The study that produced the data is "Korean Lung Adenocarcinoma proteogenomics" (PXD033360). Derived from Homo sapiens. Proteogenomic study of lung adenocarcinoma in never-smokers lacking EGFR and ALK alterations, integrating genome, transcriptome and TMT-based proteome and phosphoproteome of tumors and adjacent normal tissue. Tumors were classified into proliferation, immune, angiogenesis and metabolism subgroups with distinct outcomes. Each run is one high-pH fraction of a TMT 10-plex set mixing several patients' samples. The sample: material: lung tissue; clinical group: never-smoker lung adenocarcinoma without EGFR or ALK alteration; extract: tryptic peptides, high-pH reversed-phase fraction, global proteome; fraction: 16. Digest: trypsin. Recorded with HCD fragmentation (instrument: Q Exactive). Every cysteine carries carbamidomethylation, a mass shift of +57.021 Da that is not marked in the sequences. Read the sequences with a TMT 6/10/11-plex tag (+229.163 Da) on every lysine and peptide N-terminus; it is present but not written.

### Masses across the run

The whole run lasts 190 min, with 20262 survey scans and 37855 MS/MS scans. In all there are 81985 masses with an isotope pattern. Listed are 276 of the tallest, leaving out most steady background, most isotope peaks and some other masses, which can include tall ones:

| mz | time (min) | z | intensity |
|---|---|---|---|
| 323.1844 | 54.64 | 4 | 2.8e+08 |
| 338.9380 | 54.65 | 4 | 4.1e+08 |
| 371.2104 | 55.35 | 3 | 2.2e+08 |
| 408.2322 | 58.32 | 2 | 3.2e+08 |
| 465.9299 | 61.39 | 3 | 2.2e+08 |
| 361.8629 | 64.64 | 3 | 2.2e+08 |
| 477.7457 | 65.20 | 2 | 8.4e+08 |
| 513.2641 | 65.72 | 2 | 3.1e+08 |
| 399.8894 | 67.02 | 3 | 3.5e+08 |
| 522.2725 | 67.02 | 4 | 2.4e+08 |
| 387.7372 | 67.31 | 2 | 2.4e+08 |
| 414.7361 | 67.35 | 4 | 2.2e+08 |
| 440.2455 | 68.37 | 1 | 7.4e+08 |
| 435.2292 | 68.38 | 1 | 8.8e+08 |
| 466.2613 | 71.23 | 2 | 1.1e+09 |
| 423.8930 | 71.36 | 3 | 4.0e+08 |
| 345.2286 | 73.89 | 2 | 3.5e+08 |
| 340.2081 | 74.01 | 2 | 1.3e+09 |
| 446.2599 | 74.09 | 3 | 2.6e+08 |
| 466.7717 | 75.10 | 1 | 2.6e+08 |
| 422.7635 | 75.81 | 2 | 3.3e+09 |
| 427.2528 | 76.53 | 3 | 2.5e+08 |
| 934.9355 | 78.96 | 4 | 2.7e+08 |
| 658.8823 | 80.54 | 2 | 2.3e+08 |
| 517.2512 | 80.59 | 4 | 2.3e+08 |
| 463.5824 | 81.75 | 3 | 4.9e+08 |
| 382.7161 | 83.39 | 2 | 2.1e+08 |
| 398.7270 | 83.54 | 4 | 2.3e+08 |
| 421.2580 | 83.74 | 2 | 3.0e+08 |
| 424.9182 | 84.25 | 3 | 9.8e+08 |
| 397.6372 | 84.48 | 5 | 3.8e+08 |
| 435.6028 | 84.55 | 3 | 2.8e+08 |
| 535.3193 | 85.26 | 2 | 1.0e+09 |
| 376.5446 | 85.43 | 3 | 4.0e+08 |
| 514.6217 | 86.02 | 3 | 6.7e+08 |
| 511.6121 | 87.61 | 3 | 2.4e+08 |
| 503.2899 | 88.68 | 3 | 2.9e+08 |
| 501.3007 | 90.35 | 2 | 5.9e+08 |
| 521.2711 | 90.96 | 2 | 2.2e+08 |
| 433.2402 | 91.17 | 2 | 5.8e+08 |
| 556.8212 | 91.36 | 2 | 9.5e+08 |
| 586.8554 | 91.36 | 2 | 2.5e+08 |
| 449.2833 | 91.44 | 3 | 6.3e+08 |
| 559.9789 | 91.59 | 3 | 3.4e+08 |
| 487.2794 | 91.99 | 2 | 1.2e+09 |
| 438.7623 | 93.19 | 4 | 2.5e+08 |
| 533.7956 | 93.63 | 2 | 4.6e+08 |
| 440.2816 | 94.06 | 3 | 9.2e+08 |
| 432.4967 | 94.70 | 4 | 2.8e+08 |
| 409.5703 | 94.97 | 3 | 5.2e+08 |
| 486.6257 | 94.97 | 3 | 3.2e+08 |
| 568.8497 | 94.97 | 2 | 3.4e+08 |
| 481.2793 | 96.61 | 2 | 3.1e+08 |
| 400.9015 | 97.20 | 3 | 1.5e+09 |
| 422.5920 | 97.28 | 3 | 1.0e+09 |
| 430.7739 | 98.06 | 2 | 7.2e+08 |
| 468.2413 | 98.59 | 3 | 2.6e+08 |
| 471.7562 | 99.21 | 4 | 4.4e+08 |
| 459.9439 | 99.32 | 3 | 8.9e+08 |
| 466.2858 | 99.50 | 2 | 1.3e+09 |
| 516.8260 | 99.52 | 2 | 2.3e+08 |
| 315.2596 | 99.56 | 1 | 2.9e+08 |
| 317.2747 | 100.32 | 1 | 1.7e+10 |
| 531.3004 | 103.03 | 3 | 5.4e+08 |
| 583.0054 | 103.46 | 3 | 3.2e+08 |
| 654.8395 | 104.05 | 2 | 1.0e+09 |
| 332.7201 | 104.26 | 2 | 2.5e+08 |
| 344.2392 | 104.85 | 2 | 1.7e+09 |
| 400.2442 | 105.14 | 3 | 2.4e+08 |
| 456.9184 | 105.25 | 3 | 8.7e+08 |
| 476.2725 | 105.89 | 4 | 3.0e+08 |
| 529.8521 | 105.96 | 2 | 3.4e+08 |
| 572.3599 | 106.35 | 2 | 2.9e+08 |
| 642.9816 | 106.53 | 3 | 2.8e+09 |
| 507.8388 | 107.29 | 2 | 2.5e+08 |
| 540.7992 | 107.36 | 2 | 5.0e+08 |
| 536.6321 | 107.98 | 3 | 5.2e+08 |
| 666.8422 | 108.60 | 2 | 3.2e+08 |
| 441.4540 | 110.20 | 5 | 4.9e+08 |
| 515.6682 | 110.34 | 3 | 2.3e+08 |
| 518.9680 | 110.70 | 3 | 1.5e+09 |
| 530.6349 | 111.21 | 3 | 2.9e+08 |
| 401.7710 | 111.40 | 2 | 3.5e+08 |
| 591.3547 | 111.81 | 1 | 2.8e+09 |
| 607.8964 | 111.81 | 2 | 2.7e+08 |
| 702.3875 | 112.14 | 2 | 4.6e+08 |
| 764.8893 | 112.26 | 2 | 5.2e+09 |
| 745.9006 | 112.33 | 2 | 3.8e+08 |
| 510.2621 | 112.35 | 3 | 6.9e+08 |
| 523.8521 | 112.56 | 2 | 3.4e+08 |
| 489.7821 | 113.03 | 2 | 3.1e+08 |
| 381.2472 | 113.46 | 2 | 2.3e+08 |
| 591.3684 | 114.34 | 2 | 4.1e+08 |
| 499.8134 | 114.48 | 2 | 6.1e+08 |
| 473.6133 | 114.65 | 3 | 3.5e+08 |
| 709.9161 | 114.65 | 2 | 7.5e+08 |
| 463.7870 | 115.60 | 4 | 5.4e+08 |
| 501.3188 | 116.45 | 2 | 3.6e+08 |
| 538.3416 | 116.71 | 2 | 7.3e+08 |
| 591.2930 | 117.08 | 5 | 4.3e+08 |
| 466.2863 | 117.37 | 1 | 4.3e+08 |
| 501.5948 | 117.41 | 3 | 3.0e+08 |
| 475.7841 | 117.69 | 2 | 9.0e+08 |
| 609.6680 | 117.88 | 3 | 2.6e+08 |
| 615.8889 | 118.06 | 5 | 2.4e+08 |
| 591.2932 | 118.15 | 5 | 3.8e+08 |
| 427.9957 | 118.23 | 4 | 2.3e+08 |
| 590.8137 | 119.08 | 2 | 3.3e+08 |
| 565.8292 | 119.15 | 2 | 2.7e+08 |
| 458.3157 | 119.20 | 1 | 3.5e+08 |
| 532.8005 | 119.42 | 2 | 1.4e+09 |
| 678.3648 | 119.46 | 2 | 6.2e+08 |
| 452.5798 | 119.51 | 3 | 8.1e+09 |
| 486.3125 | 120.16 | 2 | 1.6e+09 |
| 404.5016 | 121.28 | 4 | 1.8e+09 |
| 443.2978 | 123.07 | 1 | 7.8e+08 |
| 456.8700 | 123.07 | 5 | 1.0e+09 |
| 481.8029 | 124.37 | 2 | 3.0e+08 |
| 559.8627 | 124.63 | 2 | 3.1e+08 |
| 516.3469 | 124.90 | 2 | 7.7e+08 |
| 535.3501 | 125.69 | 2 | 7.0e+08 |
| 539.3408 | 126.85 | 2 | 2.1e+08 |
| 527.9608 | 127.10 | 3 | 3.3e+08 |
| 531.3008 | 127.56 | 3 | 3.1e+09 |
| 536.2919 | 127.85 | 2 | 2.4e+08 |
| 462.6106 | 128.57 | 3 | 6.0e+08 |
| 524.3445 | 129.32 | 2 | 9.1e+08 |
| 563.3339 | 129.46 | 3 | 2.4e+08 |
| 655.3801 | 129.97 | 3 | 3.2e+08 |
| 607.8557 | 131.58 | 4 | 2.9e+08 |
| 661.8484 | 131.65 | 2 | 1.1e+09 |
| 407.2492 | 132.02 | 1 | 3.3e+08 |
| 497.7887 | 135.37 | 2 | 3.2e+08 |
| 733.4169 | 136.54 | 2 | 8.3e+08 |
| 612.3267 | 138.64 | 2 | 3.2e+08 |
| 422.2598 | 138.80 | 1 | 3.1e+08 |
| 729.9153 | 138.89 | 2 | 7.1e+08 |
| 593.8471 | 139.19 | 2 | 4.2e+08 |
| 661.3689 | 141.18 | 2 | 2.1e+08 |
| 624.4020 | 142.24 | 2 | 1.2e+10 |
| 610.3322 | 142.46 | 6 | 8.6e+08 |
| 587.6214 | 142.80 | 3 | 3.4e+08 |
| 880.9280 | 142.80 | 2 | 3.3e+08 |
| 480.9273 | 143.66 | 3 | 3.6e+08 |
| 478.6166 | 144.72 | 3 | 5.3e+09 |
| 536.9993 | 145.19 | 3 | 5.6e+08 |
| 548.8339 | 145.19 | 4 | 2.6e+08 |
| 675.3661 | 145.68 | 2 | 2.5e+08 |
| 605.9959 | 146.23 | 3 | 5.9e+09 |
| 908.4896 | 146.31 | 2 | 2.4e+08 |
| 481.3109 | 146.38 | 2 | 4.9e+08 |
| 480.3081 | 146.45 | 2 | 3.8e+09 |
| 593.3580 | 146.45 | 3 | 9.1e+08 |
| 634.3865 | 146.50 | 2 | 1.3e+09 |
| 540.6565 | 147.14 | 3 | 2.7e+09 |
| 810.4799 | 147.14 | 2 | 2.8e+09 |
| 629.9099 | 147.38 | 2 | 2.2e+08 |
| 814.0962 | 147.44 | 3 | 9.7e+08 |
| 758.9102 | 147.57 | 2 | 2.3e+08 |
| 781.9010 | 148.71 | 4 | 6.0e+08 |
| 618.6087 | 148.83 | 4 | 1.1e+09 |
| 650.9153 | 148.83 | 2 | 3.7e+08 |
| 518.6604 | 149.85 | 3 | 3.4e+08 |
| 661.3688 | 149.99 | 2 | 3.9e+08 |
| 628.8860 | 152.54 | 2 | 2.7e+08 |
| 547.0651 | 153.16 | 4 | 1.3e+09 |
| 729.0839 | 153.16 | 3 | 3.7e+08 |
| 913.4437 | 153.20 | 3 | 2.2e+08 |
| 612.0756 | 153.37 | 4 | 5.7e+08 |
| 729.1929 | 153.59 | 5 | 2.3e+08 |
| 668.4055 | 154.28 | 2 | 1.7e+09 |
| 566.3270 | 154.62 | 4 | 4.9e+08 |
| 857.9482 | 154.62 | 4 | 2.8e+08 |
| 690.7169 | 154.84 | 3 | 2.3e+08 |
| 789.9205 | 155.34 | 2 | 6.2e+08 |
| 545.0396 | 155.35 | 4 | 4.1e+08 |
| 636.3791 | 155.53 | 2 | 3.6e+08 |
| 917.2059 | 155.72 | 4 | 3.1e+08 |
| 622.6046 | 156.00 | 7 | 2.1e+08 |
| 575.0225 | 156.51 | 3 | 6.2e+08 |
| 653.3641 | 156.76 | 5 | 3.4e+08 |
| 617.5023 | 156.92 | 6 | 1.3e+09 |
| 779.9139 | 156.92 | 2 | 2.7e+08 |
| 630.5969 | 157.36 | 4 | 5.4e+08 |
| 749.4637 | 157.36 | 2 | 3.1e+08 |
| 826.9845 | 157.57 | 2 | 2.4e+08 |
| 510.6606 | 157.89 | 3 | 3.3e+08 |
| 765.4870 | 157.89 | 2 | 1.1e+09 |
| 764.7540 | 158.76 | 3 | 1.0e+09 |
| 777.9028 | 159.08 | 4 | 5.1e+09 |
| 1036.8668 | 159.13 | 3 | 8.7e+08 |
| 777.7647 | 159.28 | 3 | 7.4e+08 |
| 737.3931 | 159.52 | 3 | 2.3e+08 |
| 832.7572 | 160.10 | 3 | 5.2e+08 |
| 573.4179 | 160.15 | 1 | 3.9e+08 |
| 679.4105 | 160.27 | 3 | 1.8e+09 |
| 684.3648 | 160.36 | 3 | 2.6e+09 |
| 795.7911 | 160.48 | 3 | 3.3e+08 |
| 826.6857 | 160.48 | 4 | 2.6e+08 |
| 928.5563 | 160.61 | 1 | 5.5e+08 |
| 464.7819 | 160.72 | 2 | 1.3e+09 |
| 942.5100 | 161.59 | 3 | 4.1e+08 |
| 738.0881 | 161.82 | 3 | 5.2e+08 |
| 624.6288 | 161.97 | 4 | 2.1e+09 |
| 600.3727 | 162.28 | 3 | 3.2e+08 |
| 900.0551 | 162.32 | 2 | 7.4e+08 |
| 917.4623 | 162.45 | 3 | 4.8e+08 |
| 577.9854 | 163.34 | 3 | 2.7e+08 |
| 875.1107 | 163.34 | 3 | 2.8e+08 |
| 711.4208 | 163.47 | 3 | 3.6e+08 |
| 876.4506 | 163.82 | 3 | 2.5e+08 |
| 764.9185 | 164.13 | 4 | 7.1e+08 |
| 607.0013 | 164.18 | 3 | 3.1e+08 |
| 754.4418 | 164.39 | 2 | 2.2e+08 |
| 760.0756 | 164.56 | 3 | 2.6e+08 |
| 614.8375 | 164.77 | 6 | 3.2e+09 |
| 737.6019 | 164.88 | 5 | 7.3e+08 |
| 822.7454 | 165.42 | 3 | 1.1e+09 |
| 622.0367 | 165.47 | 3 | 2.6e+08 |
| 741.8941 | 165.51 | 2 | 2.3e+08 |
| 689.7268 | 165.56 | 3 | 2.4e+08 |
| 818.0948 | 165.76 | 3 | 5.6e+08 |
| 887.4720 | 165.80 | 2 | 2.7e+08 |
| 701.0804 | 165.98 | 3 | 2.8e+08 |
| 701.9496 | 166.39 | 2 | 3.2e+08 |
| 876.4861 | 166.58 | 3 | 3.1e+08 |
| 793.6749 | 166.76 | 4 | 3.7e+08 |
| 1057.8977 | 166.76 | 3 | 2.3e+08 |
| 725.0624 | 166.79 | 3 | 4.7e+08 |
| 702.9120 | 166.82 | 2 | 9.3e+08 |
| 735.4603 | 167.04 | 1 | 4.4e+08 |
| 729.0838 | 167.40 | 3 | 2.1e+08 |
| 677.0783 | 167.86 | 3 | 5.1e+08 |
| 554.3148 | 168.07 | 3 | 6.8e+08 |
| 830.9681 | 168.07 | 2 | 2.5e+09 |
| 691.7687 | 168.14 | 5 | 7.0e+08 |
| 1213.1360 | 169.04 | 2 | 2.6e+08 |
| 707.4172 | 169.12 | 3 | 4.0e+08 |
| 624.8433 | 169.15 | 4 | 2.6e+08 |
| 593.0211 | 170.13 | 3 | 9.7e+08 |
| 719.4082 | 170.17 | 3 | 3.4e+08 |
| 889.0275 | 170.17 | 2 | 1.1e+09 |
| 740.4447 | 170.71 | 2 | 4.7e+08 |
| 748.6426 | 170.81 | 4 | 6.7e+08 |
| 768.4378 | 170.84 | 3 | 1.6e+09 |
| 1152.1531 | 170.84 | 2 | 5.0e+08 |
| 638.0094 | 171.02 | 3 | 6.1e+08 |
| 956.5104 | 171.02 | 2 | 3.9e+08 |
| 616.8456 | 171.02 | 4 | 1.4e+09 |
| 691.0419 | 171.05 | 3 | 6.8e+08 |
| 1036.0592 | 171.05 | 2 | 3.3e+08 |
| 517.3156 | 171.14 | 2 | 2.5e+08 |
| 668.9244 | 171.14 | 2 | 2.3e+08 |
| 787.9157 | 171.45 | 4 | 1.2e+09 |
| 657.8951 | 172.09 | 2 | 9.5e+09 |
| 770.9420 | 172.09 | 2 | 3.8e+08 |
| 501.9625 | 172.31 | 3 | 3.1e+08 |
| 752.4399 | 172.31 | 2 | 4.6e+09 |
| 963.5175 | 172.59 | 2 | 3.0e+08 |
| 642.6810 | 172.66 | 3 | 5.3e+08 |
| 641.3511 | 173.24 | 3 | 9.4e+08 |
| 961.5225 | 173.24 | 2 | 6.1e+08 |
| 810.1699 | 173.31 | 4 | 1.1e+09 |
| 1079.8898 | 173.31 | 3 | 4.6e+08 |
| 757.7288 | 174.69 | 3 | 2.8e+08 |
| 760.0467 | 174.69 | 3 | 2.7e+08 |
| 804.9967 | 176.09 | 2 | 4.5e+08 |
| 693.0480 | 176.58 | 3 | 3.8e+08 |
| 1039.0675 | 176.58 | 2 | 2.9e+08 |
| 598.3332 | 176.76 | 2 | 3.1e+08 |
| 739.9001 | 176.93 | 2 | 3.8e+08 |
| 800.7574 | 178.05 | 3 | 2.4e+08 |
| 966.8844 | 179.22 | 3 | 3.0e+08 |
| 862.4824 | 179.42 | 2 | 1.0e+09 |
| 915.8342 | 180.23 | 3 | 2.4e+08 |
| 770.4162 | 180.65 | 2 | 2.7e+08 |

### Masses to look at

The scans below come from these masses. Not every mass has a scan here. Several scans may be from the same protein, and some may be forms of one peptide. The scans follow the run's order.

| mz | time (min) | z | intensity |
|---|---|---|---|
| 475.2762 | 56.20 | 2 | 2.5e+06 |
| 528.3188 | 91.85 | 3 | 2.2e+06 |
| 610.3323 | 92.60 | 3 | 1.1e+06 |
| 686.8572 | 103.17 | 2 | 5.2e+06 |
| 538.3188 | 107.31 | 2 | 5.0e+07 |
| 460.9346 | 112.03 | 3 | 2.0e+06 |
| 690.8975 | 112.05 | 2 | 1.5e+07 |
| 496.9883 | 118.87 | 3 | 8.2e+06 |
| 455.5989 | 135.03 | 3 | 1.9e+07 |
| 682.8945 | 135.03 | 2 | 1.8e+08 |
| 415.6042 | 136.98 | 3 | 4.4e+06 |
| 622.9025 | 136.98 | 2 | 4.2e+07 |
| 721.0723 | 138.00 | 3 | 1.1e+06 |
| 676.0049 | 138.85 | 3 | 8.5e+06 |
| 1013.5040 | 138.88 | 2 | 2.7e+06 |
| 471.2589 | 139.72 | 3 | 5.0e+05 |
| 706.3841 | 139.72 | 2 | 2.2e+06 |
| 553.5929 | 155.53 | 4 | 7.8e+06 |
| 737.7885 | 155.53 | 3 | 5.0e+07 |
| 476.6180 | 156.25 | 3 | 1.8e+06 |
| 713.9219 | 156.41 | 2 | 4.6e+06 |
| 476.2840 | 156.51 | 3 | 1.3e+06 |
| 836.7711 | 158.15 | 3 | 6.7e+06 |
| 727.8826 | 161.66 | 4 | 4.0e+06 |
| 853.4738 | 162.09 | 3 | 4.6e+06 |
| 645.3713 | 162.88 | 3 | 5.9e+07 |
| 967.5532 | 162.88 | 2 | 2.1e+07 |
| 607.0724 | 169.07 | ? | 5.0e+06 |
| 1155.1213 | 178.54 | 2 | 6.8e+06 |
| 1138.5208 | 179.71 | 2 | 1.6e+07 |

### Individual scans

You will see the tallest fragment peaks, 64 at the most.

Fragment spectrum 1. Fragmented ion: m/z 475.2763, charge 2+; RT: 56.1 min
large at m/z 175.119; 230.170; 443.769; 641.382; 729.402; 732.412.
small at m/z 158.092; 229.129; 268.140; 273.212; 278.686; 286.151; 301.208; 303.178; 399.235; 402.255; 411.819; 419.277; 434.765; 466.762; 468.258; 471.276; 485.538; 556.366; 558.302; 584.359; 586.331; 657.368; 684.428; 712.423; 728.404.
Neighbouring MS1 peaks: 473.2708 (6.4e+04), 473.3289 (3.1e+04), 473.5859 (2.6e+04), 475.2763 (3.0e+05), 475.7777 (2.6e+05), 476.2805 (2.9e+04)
Interpreted peaks: none
Peptide call: unidentified

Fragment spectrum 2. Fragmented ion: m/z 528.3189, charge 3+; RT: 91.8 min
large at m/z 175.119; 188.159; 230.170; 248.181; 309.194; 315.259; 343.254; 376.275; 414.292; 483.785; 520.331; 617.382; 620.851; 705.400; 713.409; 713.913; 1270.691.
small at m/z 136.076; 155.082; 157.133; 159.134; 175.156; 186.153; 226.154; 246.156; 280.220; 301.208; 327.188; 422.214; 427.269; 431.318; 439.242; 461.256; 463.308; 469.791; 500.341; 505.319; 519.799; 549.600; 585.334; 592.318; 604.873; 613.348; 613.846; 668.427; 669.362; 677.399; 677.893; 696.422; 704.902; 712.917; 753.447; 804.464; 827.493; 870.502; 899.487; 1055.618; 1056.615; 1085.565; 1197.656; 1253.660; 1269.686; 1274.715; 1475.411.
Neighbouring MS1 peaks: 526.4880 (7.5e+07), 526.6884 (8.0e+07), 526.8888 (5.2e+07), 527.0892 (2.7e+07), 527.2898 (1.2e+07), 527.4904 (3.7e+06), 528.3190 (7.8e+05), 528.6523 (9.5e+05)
Interpreted peaks:
376.275,y1 +K
463.308,y2 +S
520.331,y3 +G
617.382,y4 +P
309.194,y4^2
1055.618,y9
585.334,y10^2 +N
620.851,y11^2 +A
343.254,b1 +L
414.292,b2 +A
696.422,b5 +NPA
753.447,b6 +G
483.785,b8^2 +GR
870.502,y7-NH3
519.799,y9-NH3^2
315.259,a1
500.341,a3
668.427,a5
439.242,internal-PAGGR
230.170,tag ion
1056.615,y9 iso1
Peptide call: LANPAGGRPGSK (almost certain)
Source protein: SHC-transforming protein 1 (SHC1, P29353)

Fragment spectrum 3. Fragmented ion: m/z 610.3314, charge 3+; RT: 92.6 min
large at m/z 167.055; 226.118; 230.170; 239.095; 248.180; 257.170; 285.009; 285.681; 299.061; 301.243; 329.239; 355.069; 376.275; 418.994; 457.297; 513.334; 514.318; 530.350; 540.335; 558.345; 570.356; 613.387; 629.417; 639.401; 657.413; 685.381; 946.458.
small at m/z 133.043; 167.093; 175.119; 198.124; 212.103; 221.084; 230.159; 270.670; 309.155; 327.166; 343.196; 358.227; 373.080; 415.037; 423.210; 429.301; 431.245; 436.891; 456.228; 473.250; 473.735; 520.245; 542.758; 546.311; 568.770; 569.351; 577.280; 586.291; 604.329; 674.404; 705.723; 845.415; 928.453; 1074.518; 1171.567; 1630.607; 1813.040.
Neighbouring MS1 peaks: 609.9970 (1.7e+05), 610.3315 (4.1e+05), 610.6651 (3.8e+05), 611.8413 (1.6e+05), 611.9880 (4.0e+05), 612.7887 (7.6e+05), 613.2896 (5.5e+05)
Interpreted peaks:
376.275,y1 +K
513.334,y2 +H
257.170,y2^2
570.356,y3 +G
285.681,y3^2
685.381,y4 +D
343.196,y4^2
845.415,y5 +C
423.210,y5^2
946.458,y6 +T
473.735,y6^2
1074.518,y7 +Q
1171.567,y8 +P
586.291,y8^2
329.239,b1 +V
457.297,b2 +Q
558.345,b3 +T
657.413,b4 +V
928.453,y6-H2O
577.280,y8-H2O^2
540.335,b3-H2O
639.401,b4-H2O
301.243,a1
429.301,a2
530.350,a3
629.417,a4
604.329,prec-NH3^3
198.124,internal-PQ-CO
226.118,internal-PQ
309.155,internal-PQT-H2O
327.166,internal-PQT
133.043,imm C(cam)
230.170,tag ion
Peptide call: VQTVPQTCDGHK with an M+1 precursor (almost certain)
Source protein: Pregnancy zone protein (PZP, P20742)

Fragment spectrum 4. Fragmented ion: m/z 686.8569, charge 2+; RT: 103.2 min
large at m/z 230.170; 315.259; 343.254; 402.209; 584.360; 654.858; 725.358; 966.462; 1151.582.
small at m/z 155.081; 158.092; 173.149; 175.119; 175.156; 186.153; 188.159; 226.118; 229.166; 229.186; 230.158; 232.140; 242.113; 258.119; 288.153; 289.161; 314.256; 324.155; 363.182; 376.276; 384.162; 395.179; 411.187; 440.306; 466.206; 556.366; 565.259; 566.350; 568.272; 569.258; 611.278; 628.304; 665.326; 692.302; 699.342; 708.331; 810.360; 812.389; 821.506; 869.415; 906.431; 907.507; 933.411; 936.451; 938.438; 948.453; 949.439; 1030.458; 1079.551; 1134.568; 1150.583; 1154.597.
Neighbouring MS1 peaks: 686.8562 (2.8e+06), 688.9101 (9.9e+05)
Interpreted peaks:
175.119,y1 +R
232.140,y2 +G
466.206,y4 +SM(ox)
692.302,y6 +PE
395.179,y7^2 +P
933.411,y9 +GS
1030.458,y10 +P
343.254,b1 +I
440.306,b2 +P
584.360,b4 +GS
907.507,b7 +PPE
158.092,y1-NH3
402.209,y4-CH4SO
628.304,y6-CH4SO
725.358,y7-CH4SO
363.182,y7-CH4SO^2
812.389,y8-CH4SO
869.415,y9-CH4SO
966.462,y10-CH4SO
566.350,b4-H2O
315.259,a1
556.366,a4
654.858,prec-CH4SO^2
242.113,internal-PGS
324.155,internal-PPE
411.187,internal-SPPE
565.259,internal-PGSPPE
230.170,tag ion
Peptide call: IPGSPPESM(ox)GR (almost certain)
Source protein: Rab GDP dissociation inhibitor beta (GDI2, P50395)

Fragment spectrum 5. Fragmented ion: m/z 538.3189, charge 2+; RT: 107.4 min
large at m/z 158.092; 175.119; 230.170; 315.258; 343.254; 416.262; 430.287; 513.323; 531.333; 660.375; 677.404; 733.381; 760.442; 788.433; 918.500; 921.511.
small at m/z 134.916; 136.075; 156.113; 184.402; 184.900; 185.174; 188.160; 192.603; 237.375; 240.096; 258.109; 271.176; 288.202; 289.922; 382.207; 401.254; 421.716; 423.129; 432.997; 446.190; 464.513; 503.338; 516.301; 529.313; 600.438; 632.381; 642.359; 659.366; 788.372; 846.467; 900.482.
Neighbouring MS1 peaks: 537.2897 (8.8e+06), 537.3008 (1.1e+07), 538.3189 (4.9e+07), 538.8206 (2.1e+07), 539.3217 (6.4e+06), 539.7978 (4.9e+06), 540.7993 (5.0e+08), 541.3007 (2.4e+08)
Interpreted peaks:
175.119,y1 +R
288.202,y2 +L
416.262,y3 +Q
733.381,y6 +STE
343.254,b1 +L
430.287,b2 +S
531.333,b3 +T
660.375,b4 +E
788.433,b5 +Q
158.092,y1-NH3
271.176,y2-NH3
513.323,b3-H2O
642.359,b4-H2O
315.258,a1
503.338,a3
632.381,a4
760.442,a5
529.313,prec-H2O^2
240.096,internal-EQ-H2O
258.109,internal-EQ
446.190,internal-STEQ
230.170,tag ion
Peptide call: LSTEQLR (almost certain)
Source protein: Mesothelin (MSLN, Q13421)

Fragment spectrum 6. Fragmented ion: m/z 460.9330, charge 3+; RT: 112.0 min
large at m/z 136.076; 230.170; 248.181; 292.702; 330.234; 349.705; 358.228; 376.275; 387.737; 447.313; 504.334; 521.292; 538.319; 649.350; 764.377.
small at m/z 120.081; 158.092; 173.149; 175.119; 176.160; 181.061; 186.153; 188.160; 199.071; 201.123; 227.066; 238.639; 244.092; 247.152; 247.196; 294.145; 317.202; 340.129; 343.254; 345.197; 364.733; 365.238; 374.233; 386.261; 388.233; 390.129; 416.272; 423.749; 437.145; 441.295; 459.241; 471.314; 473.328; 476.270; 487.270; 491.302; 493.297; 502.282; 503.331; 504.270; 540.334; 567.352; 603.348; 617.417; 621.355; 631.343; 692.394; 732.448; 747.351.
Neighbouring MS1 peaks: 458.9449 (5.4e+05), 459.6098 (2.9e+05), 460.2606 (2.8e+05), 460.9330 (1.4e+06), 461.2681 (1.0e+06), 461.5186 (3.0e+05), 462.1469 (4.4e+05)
Interpreted peaks:
376.275,y1 +K
447.313,y2 +A
504.334,y3 +G
617.417,y4 +L
732.448,y5 +D
358.228,b1 +Q
521.292,b2 +Y
649.350,b3 +Q
764.377,b4 +D
504.270,b2-NH3
631.343,b3-H2O
747.351,b4-NH3
330.234,a1
493.297,a2
621.355,a3
244.092,internal-QD
136.076,imm Y
230.170,tag ion
Peptide call: QYQDLGAK (almost certain)
Source protein: Mitochondrial inner membrane m-AAA protease component AFG3L2 (AFG3L2, Q9Y4W6)

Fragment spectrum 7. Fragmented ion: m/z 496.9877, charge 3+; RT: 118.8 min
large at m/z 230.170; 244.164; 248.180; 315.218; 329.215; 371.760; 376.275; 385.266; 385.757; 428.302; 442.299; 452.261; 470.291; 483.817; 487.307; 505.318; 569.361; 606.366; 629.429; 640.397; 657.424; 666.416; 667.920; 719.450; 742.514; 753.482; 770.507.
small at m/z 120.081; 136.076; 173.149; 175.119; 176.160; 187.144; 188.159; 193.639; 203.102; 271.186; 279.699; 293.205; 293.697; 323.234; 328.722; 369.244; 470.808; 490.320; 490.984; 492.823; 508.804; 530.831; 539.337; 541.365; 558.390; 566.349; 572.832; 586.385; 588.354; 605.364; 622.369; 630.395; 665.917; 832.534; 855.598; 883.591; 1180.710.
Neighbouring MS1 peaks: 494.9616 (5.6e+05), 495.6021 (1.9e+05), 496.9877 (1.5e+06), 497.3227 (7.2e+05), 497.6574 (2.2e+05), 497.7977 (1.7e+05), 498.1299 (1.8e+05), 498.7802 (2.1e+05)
Interpreted peaks:
376.275,y1 +K
505.318,y2 +E
606.366,y3 +T
719.450,y4 +L
832.534,y5 +L
193.639,b1^2 +R
244.164,b2^2 +T
586.385,b3 +V
293.697,b3^2
657.424,b4 +A
329.215,b4^2
770.507,b5 +L
385.757,b5^2
883.591,b6 +L
442.299,b6^2
492.823,b7^2 +T
487.307,y2-H2O
588.354,y3-H2O
470.291,b2-NH3
569.361,b3-NH3
640.397,b4-NH3
753.482,b5-NH3
483.817,b7-H2O^2
558.390,a3
629.429,a4
742.514,a5
855.598,a6
490.984,prec-H2O^3
230.170,tag ion
Peptide call: RTVALLTEK (almost certain)
Source protein: Mitochondrial inner membrane m-AAA protease component AFG3L2 (AFG3L2, Q9Y4W6)

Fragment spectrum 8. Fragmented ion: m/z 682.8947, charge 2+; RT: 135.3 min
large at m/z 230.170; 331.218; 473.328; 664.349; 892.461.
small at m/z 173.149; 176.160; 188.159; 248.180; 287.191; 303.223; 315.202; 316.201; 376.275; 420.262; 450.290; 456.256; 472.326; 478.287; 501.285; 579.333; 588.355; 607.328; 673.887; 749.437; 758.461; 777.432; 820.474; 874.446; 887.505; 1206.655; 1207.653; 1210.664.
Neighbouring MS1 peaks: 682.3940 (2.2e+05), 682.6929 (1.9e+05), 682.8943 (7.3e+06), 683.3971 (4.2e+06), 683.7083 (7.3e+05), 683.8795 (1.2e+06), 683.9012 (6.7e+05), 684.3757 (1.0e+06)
Interpreted peaks:
376.275,y1 +K
473.328,y2 +P
588.355,y3 +D
758.461,y5 +GI
887.505,y6 +E
331.218,b1 +T
478.287,b2 +F
607.328,b3 +E
664.349,b4 +G
777.432,b5 +I
892.461,b6 +D
874.446,b6-H2O
303.223,a1
450.290,a2
579.333,a3
749.437,a5
673.887,prec-H2O^2
230.170,tag ion
Peptide call: TFEGIDPK (almost certain)
Source protein: Rab GDP dissociation inhibitor beta (GDI2, P50395)

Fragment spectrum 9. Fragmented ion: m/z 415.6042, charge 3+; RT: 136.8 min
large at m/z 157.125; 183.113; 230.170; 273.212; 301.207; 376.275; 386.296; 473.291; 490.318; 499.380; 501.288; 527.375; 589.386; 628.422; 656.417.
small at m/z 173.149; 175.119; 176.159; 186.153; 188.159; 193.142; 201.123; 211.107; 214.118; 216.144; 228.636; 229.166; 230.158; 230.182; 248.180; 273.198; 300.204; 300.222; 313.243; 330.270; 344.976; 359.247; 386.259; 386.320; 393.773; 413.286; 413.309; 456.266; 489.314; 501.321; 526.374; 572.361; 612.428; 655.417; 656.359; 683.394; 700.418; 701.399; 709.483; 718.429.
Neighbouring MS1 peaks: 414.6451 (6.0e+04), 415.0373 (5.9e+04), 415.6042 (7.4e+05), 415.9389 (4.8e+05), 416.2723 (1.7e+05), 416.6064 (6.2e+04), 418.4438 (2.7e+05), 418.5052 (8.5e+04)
Interpreted peaks:
376.275,y1 +K
490.318,y2 +N
589.386,y3 +V
718.429,y4 +E
301.207,b1 +A
527.375,b3 +LL
656.417,b4 +E
359.247,y1-NH3
473.291,y2-NH3
572.361,y3-NH3
700.418,y4-H2O
701.399,y4-NH3
273.212,a1
386.296,a2
499.380,a3
628.422,a4
214.118,internal-VN
230.170,tag ion
Peptide call: ALLEVNK (highly likely)
Source protein: Mesothelin (MSLN, Q13421)

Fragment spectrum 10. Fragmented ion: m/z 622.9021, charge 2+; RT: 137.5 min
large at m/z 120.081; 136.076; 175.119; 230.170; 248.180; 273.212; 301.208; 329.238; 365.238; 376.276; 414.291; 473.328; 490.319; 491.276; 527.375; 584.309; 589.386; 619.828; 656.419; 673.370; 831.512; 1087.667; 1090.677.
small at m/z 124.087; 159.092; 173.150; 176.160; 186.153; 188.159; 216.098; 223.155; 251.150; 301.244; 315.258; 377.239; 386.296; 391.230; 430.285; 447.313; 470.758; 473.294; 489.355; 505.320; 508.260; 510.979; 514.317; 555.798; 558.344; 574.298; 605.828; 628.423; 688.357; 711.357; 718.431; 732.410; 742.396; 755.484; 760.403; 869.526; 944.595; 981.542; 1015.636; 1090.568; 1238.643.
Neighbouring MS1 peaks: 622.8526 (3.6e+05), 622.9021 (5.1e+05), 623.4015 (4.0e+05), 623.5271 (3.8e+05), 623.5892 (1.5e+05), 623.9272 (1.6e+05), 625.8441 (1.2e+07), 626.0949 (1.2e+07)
The same neutral mass as scan 9, in a different charge state. Recurring here: scan 9's b1, b3, b4, y1, y2, y3 and y4.
Interpreted peaks:
376.276,y1 +K
490.319,y2 +N
589.386,y3 +V
718.431,y4 +E
831.512,y5 +L
944.595,y6 +L
301.208,b1 +A
414.291,b2 +L
527.375,b3 +L
656.419,b4 +E
755.484,b5 +V
869.526,b6 +N
473.294,y2-NH3
273.212,a1
386.296,a2
628.423,a4
230.170,tag ion
Peptide call: ALLEVNK (almost certain)
Source protein: Mesothelin (MSLN, Q13421)

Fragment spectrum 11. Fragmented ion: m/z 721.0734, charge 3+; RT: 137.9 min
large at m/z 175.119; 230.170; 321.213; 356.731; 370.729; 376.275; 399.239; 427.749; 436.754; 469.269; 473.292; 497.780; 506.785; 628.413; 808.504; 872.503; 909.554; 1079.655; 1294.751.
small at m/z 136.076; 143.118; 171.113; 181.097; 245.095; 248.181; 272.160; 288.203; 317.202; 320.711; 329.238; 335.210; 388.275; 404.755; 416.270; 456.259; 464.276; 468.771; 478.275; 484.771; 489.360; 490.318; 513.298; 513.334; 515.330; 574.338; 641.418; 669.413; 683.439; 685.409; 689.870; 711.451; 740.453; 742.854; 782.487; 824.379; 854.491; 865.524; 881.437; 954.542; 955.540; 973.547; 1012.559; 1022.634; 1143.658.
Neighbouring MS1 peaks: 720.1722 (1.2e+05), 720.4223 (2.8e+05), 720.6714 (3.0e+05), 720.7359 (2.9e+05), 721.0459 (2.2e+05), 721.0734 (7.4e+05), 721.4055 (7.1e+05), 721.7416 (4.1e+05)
Interpreted peaks:
376.275,y1 +K
513.334,y2 +H
683.439,y4 +GL
689.870,y11^2
329.238,b1 +V
685.409,b4 +INE
954.542,b7 +PTA
136.076,imm Y
230.170,tag ion
955.540,b7 iso1
Peptide call: VINEPTAAAM(ox)AYGLHK with an M+1 precursor (more likely than not)
Source protein: Heat shock 70 kDa protein 13 (HSPA13, P48723), if the peptide is right

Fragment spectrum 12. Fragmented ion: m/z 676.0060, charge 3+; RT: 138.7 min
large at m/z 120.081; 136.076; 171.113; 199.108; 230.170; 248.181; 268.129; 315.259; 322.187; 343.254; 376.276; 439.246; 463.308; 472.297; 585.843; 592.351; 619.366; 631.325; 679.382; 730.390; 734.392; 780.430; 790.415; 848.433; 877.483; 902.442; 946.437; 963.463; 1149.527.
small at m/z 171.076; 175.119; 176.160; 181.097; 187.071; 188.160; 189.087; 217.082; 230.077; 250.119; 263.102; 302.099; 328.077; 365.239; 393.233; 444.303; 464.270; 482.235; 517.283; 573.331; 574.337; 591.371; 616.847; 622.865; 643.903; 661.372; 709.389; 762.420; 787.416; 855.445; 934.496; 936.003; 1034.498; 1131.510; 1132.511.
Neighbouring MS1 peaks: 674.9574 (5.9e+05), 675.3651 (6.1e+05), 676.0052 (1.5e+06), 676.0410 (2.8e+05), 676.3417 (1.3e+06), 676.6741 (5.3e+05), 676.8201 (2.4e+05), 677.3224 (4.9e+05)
Interpreted peaks:
376.276,y1 +K
463.308,y2 +S
592.351,y3 +E
679.382,y4 +S
780.430,y5 +T
877.483,y6 +P
439.246,y6^2
343.254,b1 +I
472.297,b2 +E
619.366,b3 +F
734.392,b4 +D
848.433,b5 +N
963.463,b6 +D
1034.498,b7 +A
1149.527,b8 +D
574.337,y3-H2O
661.372,y4-H2O
762.420,y5-H2O
946.437,b6-NH3
1131.510,b8-H2O
315.259,a1
444.303,a2
591.371,a3
171.076,internal-TS-H2O
171.113,internal-PT-CO
181.097,internal-PT-H2O
187.071,internal-DA
189.087,internal-TS
199.108,internal-PT
217.082,internal-SE
230.077,internal-DN
263.102,internal-FD
302.099,internal-DAD
120.081,imm F
230.170,tag ion
1132.511,b8-H2O iso1
Peptide call: IEFDNDADPTSESK (almost certain)
Source protein: Integrin alpha-6 (ITGA6, P23229)

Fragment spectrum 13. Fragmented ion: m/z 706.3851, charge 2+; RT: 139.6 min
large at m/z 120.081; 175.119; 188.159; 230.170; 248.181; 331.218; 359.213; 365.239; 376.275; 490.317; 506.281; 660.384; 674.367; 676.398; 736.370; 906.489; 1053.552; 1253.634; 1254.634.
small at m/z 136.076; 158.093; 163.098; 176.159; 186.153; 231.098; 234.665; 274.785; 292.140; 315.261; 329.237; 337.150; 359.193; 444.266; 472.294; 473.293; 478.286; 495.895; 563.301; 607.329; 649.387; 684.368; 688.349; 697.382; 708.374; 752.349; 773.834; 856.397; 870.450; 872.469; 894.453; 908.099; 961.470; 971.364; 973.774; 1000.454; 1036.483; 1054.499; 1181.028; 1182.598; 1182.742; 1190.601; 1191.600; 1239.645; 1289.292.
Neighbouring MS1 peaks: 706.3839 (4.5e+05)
Interpreted peaks:
376.275,y1 +K
490.317,y2 +N
676.398,y3 +W
906.489,y5 +TE
1053.552,y6 +F
359.213,b1 +E
506.281,b2 +F
607.329,b3 +T
736.370,b4 +E
1036.483,b6 +WN
473.293,y2-NH3
331.218,a1
478.286,a2
708.374,a4
697.382,prec-H2O^2
120.081,imm F
230.170,tag ion
Peptide call: EFTEWNK (almost certain)
Source protein: Phospholipid-transporting ATPase IC (ATP8B1, O43520)

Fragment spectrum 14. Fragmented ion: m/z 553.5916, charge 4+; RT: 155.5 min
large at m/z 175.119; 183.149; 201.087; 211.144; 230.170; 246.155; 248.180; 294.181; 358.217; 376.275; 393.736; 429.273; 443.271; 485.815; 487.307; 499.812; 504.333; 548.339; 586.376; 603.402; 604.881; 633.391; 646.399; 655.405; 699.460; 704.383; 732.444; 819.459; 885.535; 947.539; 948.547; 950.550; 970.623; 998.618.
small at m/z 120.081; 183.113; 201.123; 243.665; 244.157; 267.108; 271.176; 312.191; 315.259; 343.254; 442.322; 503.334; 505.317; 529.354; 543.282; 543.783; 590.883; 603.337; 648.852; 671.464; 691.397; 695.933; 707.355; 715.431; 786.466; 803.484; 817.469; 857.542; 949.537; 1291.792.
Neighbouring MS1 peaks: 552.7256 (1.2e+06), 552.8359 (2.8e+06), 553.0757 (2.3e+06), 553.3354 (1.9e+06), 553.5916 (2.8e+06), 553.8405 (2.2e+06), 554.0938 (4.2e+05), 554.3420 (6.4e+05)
Interpreted peaks:
376.275,y1 +K
504.333,y2 +Q
603.402,y3 +V
732.444,y4 +E
803.484,y5 +A
343.254,b1 +L
715.431,b4 +RTD
358.217,b4^2
786.466,b5 +A
393.736,b5^2
885.535,b6 +V
443.271,b6^2
998.618,b7 +L
499.812,b7^2
548.339,b8^2 +P
604.881,b9^2 +L
655.405,b10^2 +T
487.307,y2-NH3
244.157,y2-NH3^2
586.376,y3-NH3
1291.792,b10-H2O
646.399,b10-H2O^2
695.933,b11-H2O^2
315.259,a1
857.542,a6
970.623,a7
183.113,internal-TV-H2O
183.149,internal-LP-CO
201.087,internal-AE
201.123,internal-TV
211.144,internal-LP
294.181,internal-PLT-H2O
312.191,internal-PLT
230.170,tag ion
Peptide call: LRTDAVLPLTVAEVQK (almost certain)
Source protein: Mesothelin (MSLN, Q13421)

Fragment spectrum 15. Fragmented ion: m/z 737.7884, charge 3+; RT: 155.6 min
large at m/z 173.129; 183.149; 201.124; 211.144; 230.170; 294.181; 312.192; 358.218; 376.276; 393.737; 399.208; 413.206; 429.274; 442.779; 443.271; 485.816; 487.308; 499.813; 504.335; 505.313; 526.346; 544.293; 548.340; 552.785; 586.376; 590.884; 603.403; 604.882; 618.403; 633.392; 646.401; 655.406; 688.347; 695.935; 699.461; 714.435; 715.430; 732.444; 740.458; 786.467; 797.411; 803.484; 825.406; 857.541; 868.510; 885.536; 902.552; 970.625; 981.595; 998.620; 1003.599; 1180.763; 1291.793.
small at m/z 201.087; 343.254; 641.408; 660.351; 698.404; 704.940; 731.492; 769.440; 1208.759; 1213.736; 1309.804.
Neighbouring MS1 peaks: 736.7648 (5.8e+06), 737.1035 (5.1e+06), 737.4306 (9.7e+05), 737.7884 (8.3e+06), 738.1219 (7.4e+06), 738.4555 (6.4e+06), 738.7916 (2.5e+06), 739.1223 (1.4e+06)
Same neutral mass as scan 14, at another charge and at about the same time. The peaks in common include scan 14's b8^2, b9^2, b10^2, y1, y2, y3, y4 and y5.
Interpreted peaks:
376.276,y1 +K
504.335,y2 +Q
603.403,y3 +V
732.444,y4 +E
803.484,y5 +A
902.552,y6 +V
1003.599,y7 +T
1213.736,y9 +PL
343.254,b1 +L
715.430,b4 +RTD
358.218,b4^2
786.467,b5 +A
393.737,b5^2
885.536,b6 +V
443.271,b6^2
998.620,b7 +L
499.813,b7^2
548.340,b8^2 +P
1208.759,b9 +L
604.882,b9^2
1309.804,b10 +T
655.406,b10^2
704.940,b11^2 +V
740.458,b12^2 +A
487.308,y2-NH3
586.376,y3-NH3
714.435,y4-H2O
698.404,b4-NH3
769.440,b5-NH3
868.510,b6-NH3
981.595,b7-NH3
1291.793,b10-H2O
646.401,b10-H2O^2
695.935,b11-H2O^2
857.541,a6
970.625,a7
1180.763,a9
173.129,internal-TV-CO
183.149,internal-LP-CO
201.087,internal-AE
201.124,internal-TV
211.144,internal-LP
294.181,internal-PLT-H2O
312.192,internal-PLT
230.170,tag ion
Peptide call: LRTDAVLPLTVAEVQK (almost certain)
Source protein: Mesothelin (MSLN, Q13421)
Likely also present: AQDGSHPLSLQDLIEK (3+), giving b3 544.293, y3 618.403, b5 688.347, y4 731.492, b6 825.406

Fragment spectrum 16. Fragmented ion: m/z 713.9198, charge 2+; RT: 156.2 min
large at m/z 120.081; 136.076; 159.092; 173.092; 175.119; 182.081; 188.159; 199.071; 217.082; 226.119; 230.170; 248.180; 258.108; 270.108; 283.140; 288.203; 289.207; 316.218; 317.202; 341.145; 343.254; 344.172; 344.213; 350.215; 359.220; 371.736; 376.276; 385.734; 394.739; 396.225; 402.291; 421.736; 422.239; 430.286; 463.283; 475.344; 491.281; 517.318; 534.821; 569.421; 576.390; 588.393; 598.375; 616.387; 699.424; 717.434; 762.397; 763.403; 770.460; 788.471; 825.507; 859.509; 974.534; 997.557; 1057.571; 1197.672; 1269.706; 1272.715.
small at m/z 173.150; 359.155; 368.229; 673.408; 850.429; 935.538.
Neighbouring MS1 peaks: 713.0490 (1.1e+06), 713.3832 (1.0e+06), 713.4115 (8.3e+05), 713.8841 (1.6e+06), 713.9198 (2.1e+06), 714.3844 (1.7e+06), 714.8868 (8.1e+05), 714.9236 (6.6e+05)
Interpreted peaks:
175.119,y1 +R
997.557,y9
317.202,b1 +S
430.286,b2 +I
825.507,b6
344.172,y2-NH3
289.207,a1
402.291,a2
159.092,imm W
230.170,tag ion
Peptide call: SIPQGIVAAWR (highly likely)
Source protein: Mesothelin (MSLN, Q13421)

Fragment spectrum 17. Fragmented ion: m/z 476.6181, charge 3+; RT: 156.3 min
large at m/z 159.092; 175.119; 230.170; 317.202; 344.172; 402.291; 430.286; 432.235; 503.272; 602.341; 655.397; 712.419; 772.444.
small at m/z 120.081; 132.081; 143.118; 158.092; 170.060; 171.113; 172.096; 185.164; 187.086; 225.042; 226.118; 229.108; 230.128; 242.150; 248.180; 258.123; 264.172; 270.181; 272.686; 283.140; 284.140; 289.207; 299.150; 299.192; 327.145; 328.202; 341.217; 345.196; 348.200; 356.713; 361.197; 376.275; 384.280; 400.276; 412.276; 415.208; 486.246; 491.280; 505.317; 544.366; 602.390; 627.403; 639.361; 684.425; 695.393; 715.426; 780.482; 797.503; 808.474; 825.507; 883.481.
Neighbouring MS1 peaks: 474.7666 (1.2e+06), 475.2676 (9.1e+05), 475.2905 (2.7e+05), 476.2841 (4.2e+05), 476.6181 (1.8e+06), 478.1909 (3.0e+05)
Interpreted peaks:
175.119,y1 +R
361.197,y2 +W
432.235,y3 +A
503.272,y4 +A
602.341,y5 +V
715.426,y6 +I
772.444,y7 +G
317.202,b1 +S
430.286,b2 +I
655.397,b4 +PQ
712.419,b5 +G
825.507,b6 +I
158.092,y1-NH3
344.172,y2-NH3
415.208,y3-NH3
486.246,y4-NH3
883.481,y8-NH3
412.276,b2-H2O
695.393,b5-NH3
808.474,b6-NH3
289.207,a1
402.291,a2
627.403,a4
684.425,a5
797.503,a6
143.118,internal-GI-CO
171.113,internal-GI
226.118,internal-PQ
230.128,internal-AW-CO
242.150,internal-VAA
258.123,internal-AW
270.181,internal-GIV
283.140,internal-PQG
341.217,internal-GIVA
159.092,imm W
230.170,tag ion
Peptide call: SIPQGIVAAWR with an M+1 precursor (almost certain)
Source protein: Mesothelin (MSLN, Q13421)

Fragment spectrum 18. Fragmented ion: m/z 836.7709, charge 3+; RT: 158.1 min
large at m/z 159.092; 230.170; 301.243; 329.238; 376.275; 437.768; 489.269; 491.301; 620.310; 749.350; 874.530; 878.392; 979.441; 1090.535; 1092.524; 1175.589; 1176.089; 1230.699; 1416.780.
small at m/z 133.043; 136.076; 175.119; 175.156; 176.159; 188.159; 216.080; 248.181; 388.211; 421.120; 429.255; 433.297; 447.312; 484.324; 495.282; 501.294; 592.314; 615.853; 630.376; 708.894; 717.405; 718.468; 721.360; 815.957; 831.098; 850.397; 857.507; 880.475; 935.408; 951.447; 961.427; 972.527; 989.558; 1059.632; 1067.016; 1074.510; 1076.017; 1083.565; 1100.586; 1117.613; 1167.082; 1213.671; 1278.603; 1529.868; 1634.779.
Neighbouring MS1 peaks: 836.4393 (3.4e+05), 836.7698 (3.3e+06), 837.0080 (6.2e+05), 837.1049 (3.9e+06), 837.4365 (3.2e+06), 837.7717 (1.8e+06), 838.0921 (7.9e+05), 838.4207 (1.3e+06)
Interpreted peaks:
376.275,y1 +K
491.301,y2 +D
874.530,y5 +NIR
437.768,y5^2
989.558,y6 +D
495.282,y6^2
1117.613,y7 +Q
1230.699,y8 +L
615.853,y8^2
1416.780,y9 +W
708.894,y9^2
1529.868,y10 +L
815.957,y11^2 +T
880.475,y12^2 +E
1090.535,y15^2 +CME
329.238,b1 +V
489.269,b2 +C
620.310,b3 +M
749.350,b4 +E
878.392,b5 +E
979.441,b6 +T
1092.524,b7 +L
1278.603,b8 +W
1634.779,b11 +LQD
1067.016,b15^2
630.376,y3-NH3
857.507,y5-NH3
429.255,y5-NH3^2
972.527,y6-NH3
1100.586,y7-NH3
1213.671,y8-NH3
961.427,b6-H2O
1074.510,b7-H2O
301.243,a1
592.314,a3
721.360,a4
850.397,a5
951.447,a6
831.098,prec-NH3^3
421.120,internal-CME
133.043,imm C(cam)
159.092,imm W
230.170,tag ion
Peptide call: VCMEETLWLQDNIRDK (almost certain)
Source protein: Integrin alpha-6 (ITGA6, P23229)

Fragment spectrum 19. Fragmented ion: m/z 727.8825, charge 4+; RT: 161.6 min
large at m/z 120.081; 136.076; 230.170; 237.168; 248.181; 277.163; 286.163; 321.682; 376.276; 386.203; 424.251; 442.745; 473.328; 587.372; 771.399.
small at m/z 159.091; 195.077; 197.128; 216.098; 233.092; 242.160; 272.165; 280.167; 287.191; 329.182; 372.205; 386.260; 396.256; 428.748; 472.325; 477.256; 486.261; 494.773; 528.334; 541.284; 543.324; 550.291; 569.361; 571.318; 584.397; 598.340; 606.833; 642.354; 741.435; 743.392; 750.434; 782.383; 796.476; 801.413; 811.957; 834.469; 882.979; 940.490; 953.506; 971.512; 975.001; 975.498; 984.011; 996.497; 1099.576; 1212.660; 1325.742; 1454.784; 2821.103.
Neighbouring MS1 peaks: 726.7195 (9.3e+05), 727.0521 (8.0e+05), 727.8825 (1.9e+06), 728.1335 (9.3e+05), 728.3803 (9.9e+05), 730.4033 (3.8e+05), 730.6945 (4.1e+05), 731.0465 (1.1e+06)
Interpreted peaks:
376.276,y1 +K
473.328,y2 +P
237.168,y2^2
587.372,y3 +N
750.434,y4 +Y
287.191,b1 +G
424.251,b2 +H
571.318,b3 +F
286.163,b3^2
642.354,b4 +A
321.682,b4^2
771.399,b5 +E
386.203,b5^2
442.745,b6^2 +L
971.512,b7 +S
486.261,b7^2
1099.576,b8 +Q
550.291,b8^2
1212.660,b9 +L
606.833,b9^2
1325.742,b10 +L
1454.784,b11 +E
801.413,b12^2 +M(ox)
569.361,y3-H2O
953.506,b7-H2O
477.256,b7-H2O^2
541.284,b8-H2O^2
396.256,a2
543.324,a3
216.098,internal-SQ
329.182,internal-LSQ
120.081,imm F
136.076,imm Y
230.170,tag ion
Peptide call: GHFAELSQLLEM(ox)LNDSQYNPK (highly likely)
Source protein: ATP-dependent RNA helicase DDX24 (DDX24, Q9GZR7)

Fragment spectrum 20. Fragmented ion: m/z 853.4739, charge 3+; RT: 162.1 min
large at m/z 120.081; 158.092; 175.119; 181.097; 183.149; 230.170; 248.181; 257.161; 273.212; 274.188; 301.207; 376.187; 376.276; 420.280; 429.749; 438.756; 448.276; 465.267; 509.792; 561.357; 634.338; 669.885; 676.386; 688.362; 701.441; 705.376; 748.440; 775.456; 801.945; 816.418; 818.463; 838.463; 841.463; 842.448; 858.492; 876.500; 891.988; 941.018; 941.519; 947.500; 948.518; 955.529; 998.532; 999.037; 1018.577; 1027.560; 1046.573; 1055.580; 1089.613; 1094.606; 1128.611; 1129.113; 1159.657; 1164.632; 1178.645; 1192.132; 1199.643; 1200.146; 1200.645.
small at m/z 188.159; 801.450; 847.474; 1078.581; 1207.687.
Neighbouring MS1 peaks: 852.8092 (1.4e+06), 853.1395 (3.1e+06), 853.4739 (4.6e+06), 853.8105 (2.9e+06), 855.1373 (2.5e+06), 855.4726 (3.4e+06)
Interpreted peaks:
175.119,y1 +R
274.188,y2 +V
842.448,y8
955.529,y9 +L
669.885,y12^2 +NIR
941.018,y18^2
998.532,y19^2 +D
1128.611,y21^2 +FI
301.207,b1 +A
448.276,b2 +F
561.357,b3 +I
676.386,b4 +D
775.456,b5 +V
876.500,b6 +T
1018.577,b8 +AA
1089.613,b9 +A
801.450,b13^2
1027.560,b18^2
158.092,y1-NH3
257.161,y2-NH3
1094.606,y10-NH3
1207.687,y11-NH3
858.492,b6-H2O
1200.645,b10-H2O
273.212,a1
420.280,a2
376.187,internal-FID
120.081,imm F
230.170,tag ion
941.519,y18^2 iso1
999.037,y19^2 iso1
1129.113,y21^2 iso1
Peptide call: AFIDVTAAAENIRLPNAGTQVR with an M+2 precursor (almost certain)
Source protein: Integrin alpha-6 (ITGA6, P23229)

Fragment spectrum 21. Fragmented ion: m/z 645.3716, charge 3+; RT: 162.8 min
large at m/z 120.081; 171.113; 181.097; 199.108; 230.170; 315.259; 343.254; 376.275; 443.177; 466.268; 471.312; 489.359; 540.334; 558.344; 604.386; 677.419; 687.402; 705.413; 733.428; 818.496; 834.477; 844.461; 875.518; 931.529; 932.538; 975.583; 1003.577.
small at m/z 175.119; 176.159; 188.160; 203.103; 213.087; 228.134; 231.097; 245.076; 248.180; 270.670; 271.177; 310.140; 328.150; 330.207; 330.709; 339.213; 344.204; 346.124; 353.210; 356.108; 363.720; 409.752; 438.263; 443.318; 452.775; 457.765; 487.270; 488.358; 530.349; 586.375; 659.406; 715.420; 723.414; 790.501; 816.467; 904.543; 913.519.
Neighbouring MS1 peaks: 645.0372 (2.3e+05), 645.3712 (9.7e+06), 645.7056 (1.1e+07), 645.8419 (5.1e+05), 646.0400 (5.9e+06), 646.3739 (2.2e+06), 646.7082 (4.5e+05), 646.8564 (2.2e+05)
Interpreted peaks:
376.275,y1 +K
489.359,y2 +L
604.386,y3 +D
733.428,y4 +E
834.477,y5 +T
931.529,y6 +P
466.268,y6^2
343.254,b1 +I
471.312,b2 +Q
558.344,b3 +S
705.413,b4 +F
818.496,b5 +L
875.518,b6 +G
932.538,b7 +G
1003.577,b8 +A
586.375,y3-H2O
715.420,y4-H2O
816.467,y5-H2O
913.519,y6-H2O
540.334,b3-H2O
687.402,b4-H2O
315.259,a1
443.318,a2
530.349,a3
677.419,a4
790.501,a5
904.543,a7
975.583,a8
171.113,internal-LG
181.097,internal-PT-H2O
199.108,internal-PT
203.103,internal-TE-CO
213.087,internal-TE-H2O
228.134,internal-LGG
231.097,internal-TE
245.076,internal-ED
310.140,internal-PTE-H2O
328.150,internal-PTE
346.124,internal-TED
443.177,internal-PTED
120.081,imm F
230.170,tag ion
Peptide call: IQSFLGGAPTEDLK (almost certain)
Source protein: Mesothelin (MSLN, Q13421)

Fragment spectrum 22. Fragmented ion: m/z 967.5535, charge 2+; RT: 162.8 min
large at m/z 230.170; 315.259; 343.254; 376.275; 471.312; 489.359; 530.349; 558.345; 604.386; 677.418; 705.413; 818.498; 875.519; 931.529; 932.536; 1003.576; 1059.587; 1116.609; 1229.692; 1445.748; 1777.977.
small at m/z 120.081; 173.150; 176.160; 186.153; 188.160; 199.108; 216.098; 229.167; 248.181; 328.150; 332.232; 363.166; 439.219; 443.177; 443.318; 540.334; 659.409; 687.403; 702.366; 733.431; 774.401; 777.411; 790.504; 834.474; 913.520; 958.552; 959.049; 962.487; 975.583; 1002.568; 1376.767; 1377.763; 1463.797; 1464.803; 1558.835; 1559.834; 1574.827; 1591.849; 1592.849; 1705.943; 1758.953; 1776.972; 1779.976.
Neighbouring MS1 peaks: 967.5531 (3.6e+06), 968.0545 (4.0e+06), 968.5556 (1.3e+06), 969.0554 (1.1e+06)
Same neutral mass as scan 21, in a different charge state and at about the same time. Recurring here: that scan's b7, b8, y1, y2, y3, y4, y5 and y6.
Interpreted peaks:
376.275,y1 +K
489.359,y2 +L
604.386,y3 +D
733.431,y4 +E
834.474,y5 +T
931.529,y6 +P
1002.568,y7 +A
1059.587,y8 +G
1116.609,y9 +G
1229.692,y10 +L
1376.767,y11 +F
1463.797,y12 +S
1591.849,y13 +Q
343.254,b1 +I
471.312,b2 +Q
558.345,b3 +S
705.413,b4 +F
818.498,b5 +L
875.519,b6 +G
932.536,b7 +G
1003.576,b8 +A
1445.748,b12
1558.835,b13 +L
913.520,y6-H2O
1574.827,y13-NH3
540.334,b3-H2O
687.403,b4-H2O
315.259,a1
443.318,a2
530.349,a3
677.418,a4
790.504,a5
975.583,a8
958.552,prec-H2O^2
199.108,internal-PT
216.098,internal-QS
328.150,internal-PTE
363.166,internal-QSF
443.177,internal-PTED
120.081,imm F
230.170,tag ion
959.049,prec-H2O^2 iso1
1377.763,y11 iso1
1464.803,y12 iso1
1559.834,b13 iso1
1592.849,y13 iso1
Peptide call: IQSFLGGAPTEDLK (almost certain)
Source protein: Mesothelin (MSLN, Q13421)

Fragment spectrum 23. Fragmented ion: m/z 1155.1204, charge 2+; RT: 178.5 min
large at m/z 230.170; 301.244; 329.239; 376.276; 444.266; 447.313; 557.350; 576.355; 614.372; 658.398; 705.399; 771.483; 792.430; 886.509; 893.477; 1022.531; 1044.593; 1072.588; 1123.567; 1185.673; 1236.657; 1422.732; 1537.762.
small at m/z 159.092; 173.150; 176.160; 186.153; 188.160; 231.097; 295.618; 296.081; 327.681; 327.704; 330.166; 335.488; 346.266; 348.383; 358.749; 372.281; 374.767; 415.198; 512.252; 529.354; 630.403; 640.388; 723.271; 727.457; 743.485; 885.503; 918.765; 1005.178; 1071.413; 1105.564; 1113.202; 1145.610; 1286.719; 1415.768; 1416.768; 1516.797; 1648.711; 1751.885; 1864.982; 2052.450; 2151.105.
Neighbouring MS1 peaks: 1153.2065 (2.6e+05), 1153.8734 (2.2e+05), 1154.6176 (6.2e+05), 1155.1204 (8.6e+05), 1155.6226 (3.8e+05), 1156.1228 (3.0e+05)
Interpreted peaks:
376.276,y1 +K
447.313,y2 +A
576.355,y3 +E
705.399,y4 +E
792.430,y5 +S
893.477,y6 +T
1123.567,y8 +TE
1236.657,y9 +L
1422.732,y10 +W
1537.762,y11 +D
1751.885,y13 +TL
1864.982,y14 +L
329.239,b1 +V
444.266,b2 +D
557.350,b3 +L
658.398,b4 +T
771.483,b5 +L
886.509,b6 +D
1072.588,b7 +W
1185.673,b8 +L
1286.719,b9 +T
1415.768,b10 +E
1105.564,y8-H2O
640.388,b4-H2O
301.244,a1
529.354,a3
630.403,a4
743.485,a5
1044.593,a7
1145.610,prec-H2O^2
231.097,internal-TE
330.166,internal-DLT
415.198,internal-LDW
159.092,imm W
230.170,tag ion
1416.768,b10 iso1
Peptide call: VDLTLDWLTETSEEAK with an M+1 precursor (almost certain)
Source protein: Nuclear autoantigenic sperm protein (NASP, P49321)

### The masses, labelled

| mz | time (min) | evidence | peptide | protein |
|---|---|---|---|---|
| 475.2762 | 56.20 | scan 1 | unknown | - |
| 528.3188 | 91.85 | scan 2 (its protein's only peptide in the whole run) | LANPAGGRPGSK | SHC1 (rests on one peptide) |
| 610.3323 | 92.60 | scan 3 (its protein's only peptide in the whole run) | VQTVPQTCDGHK with an M+1 precursor | PZP (rests on one peptide) |
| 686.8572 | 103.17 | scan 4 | IPGSPPESM(ox)GR | GDI2 |
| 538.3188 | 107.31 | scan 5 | LSTEQLR | MSLN |
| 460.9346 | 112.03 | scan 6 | QYQDLGAK | AFG3L2 |
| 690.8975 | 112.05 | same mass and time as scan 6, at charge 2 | QYQDLGAK | AFG3L2 |
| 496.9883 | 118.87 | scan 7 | RTVALLTEK | AFG3L2 |
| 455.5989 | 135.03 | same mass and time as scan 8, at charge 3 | TFEGIDPK | GDI2 |
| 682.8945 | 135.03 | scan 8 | TFEGIDPK | GDI2 |
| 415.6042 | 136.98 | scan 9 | ALLEVNK | MSLN |
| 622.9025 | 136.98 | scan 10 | ALLEVNK | MSLN |
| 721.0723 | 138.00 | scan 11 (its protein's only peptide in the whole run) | VINEPTAAAM(ox)AYGLHK with an M+1 precursor (uncertain) | HSPA13, if the peptide is right (rests on one peptide) |
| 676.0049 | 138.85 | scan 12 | IEFDNDADPTSESK | ITGA6 |
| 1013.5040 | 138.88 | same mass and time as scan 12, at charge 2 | IEFDNDADPTSESK | ITGA6 |
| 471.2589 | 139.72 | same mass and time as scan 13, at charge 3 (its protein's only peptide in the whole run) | EFTEWNK | ATP8B1 (rests on one peptide) |
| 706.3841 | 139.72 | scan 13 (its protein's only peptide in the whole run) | EFTEWNK | ATP8B1 (rests on one peptide) |
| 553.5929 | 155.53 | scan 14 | LRTDAVLPLTVAEVQK | MSLN |
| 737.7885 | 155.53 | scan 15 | LRTDAVLPLTVAEVQK | MSLN |
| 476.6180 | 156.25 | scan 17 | SIPQGIVAAWR with an M+1 precursor | MSLN |
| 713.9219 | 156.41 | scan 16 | SIPQGIVAAWR | MSLN |
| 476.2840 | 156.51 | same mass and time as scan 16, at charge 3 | SIPQGIVAAWR | MSLN |
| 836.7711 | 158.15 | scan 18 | VCMEETLWLQDNIRDK | ITGA6 |
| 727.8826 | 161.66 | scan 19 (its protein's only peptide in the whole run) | GHFAELSQLLEM(ox)LNDSQYNPK | DDX24 (rests on one peptide) |
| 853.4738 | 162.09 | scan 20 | AFIDVTAAAENIRLPNAGTQVR with an M+2 precursor | ITGA6 |
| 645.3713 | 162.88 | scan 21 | IQSFLGGAPTEDLK | MSLN |
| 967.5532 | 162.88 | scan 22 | IQSFLGGAPTEDLK | MSLN |
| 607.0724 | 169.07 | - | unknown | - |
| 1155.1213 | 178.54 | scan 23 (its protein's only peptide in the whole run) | VDLTLDWLTETSEEAK with an M+1 precursor | NASP (rests on one peptide) |
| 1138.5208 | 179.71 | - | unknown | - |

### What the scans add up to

- Scans 4 and 8: 2 peptides of Rab GDP dissociation inhibitor beta (GDI2, P50395). These scans cover residues 58-68 and 157-164 of its 445 residues.
- Scans 5, 9, 10, 14, 15, 16, 17, 21 and 22: 5 peptides of Mesothelin (MSLN, Q13421). These scans cover residues 96-102, 262-272, 397-403, 504-517 and 534-549 of its 630 residues.
- Scans 6 and 7: 2 peptides of Mitochondrial inner membrane m-AAA protease component AFG3L2 (AFG3L2, Q9Y4W6). These scans cover residues 332-339 and 711-719 of its 797 residues.
- Scans 12, 18 and 20: 3 peptides of Integrin alpha-6 (ITGA6, P23229). These scans cover residues 97-110, 600-615 and 1016-1037 of its 1130 residues.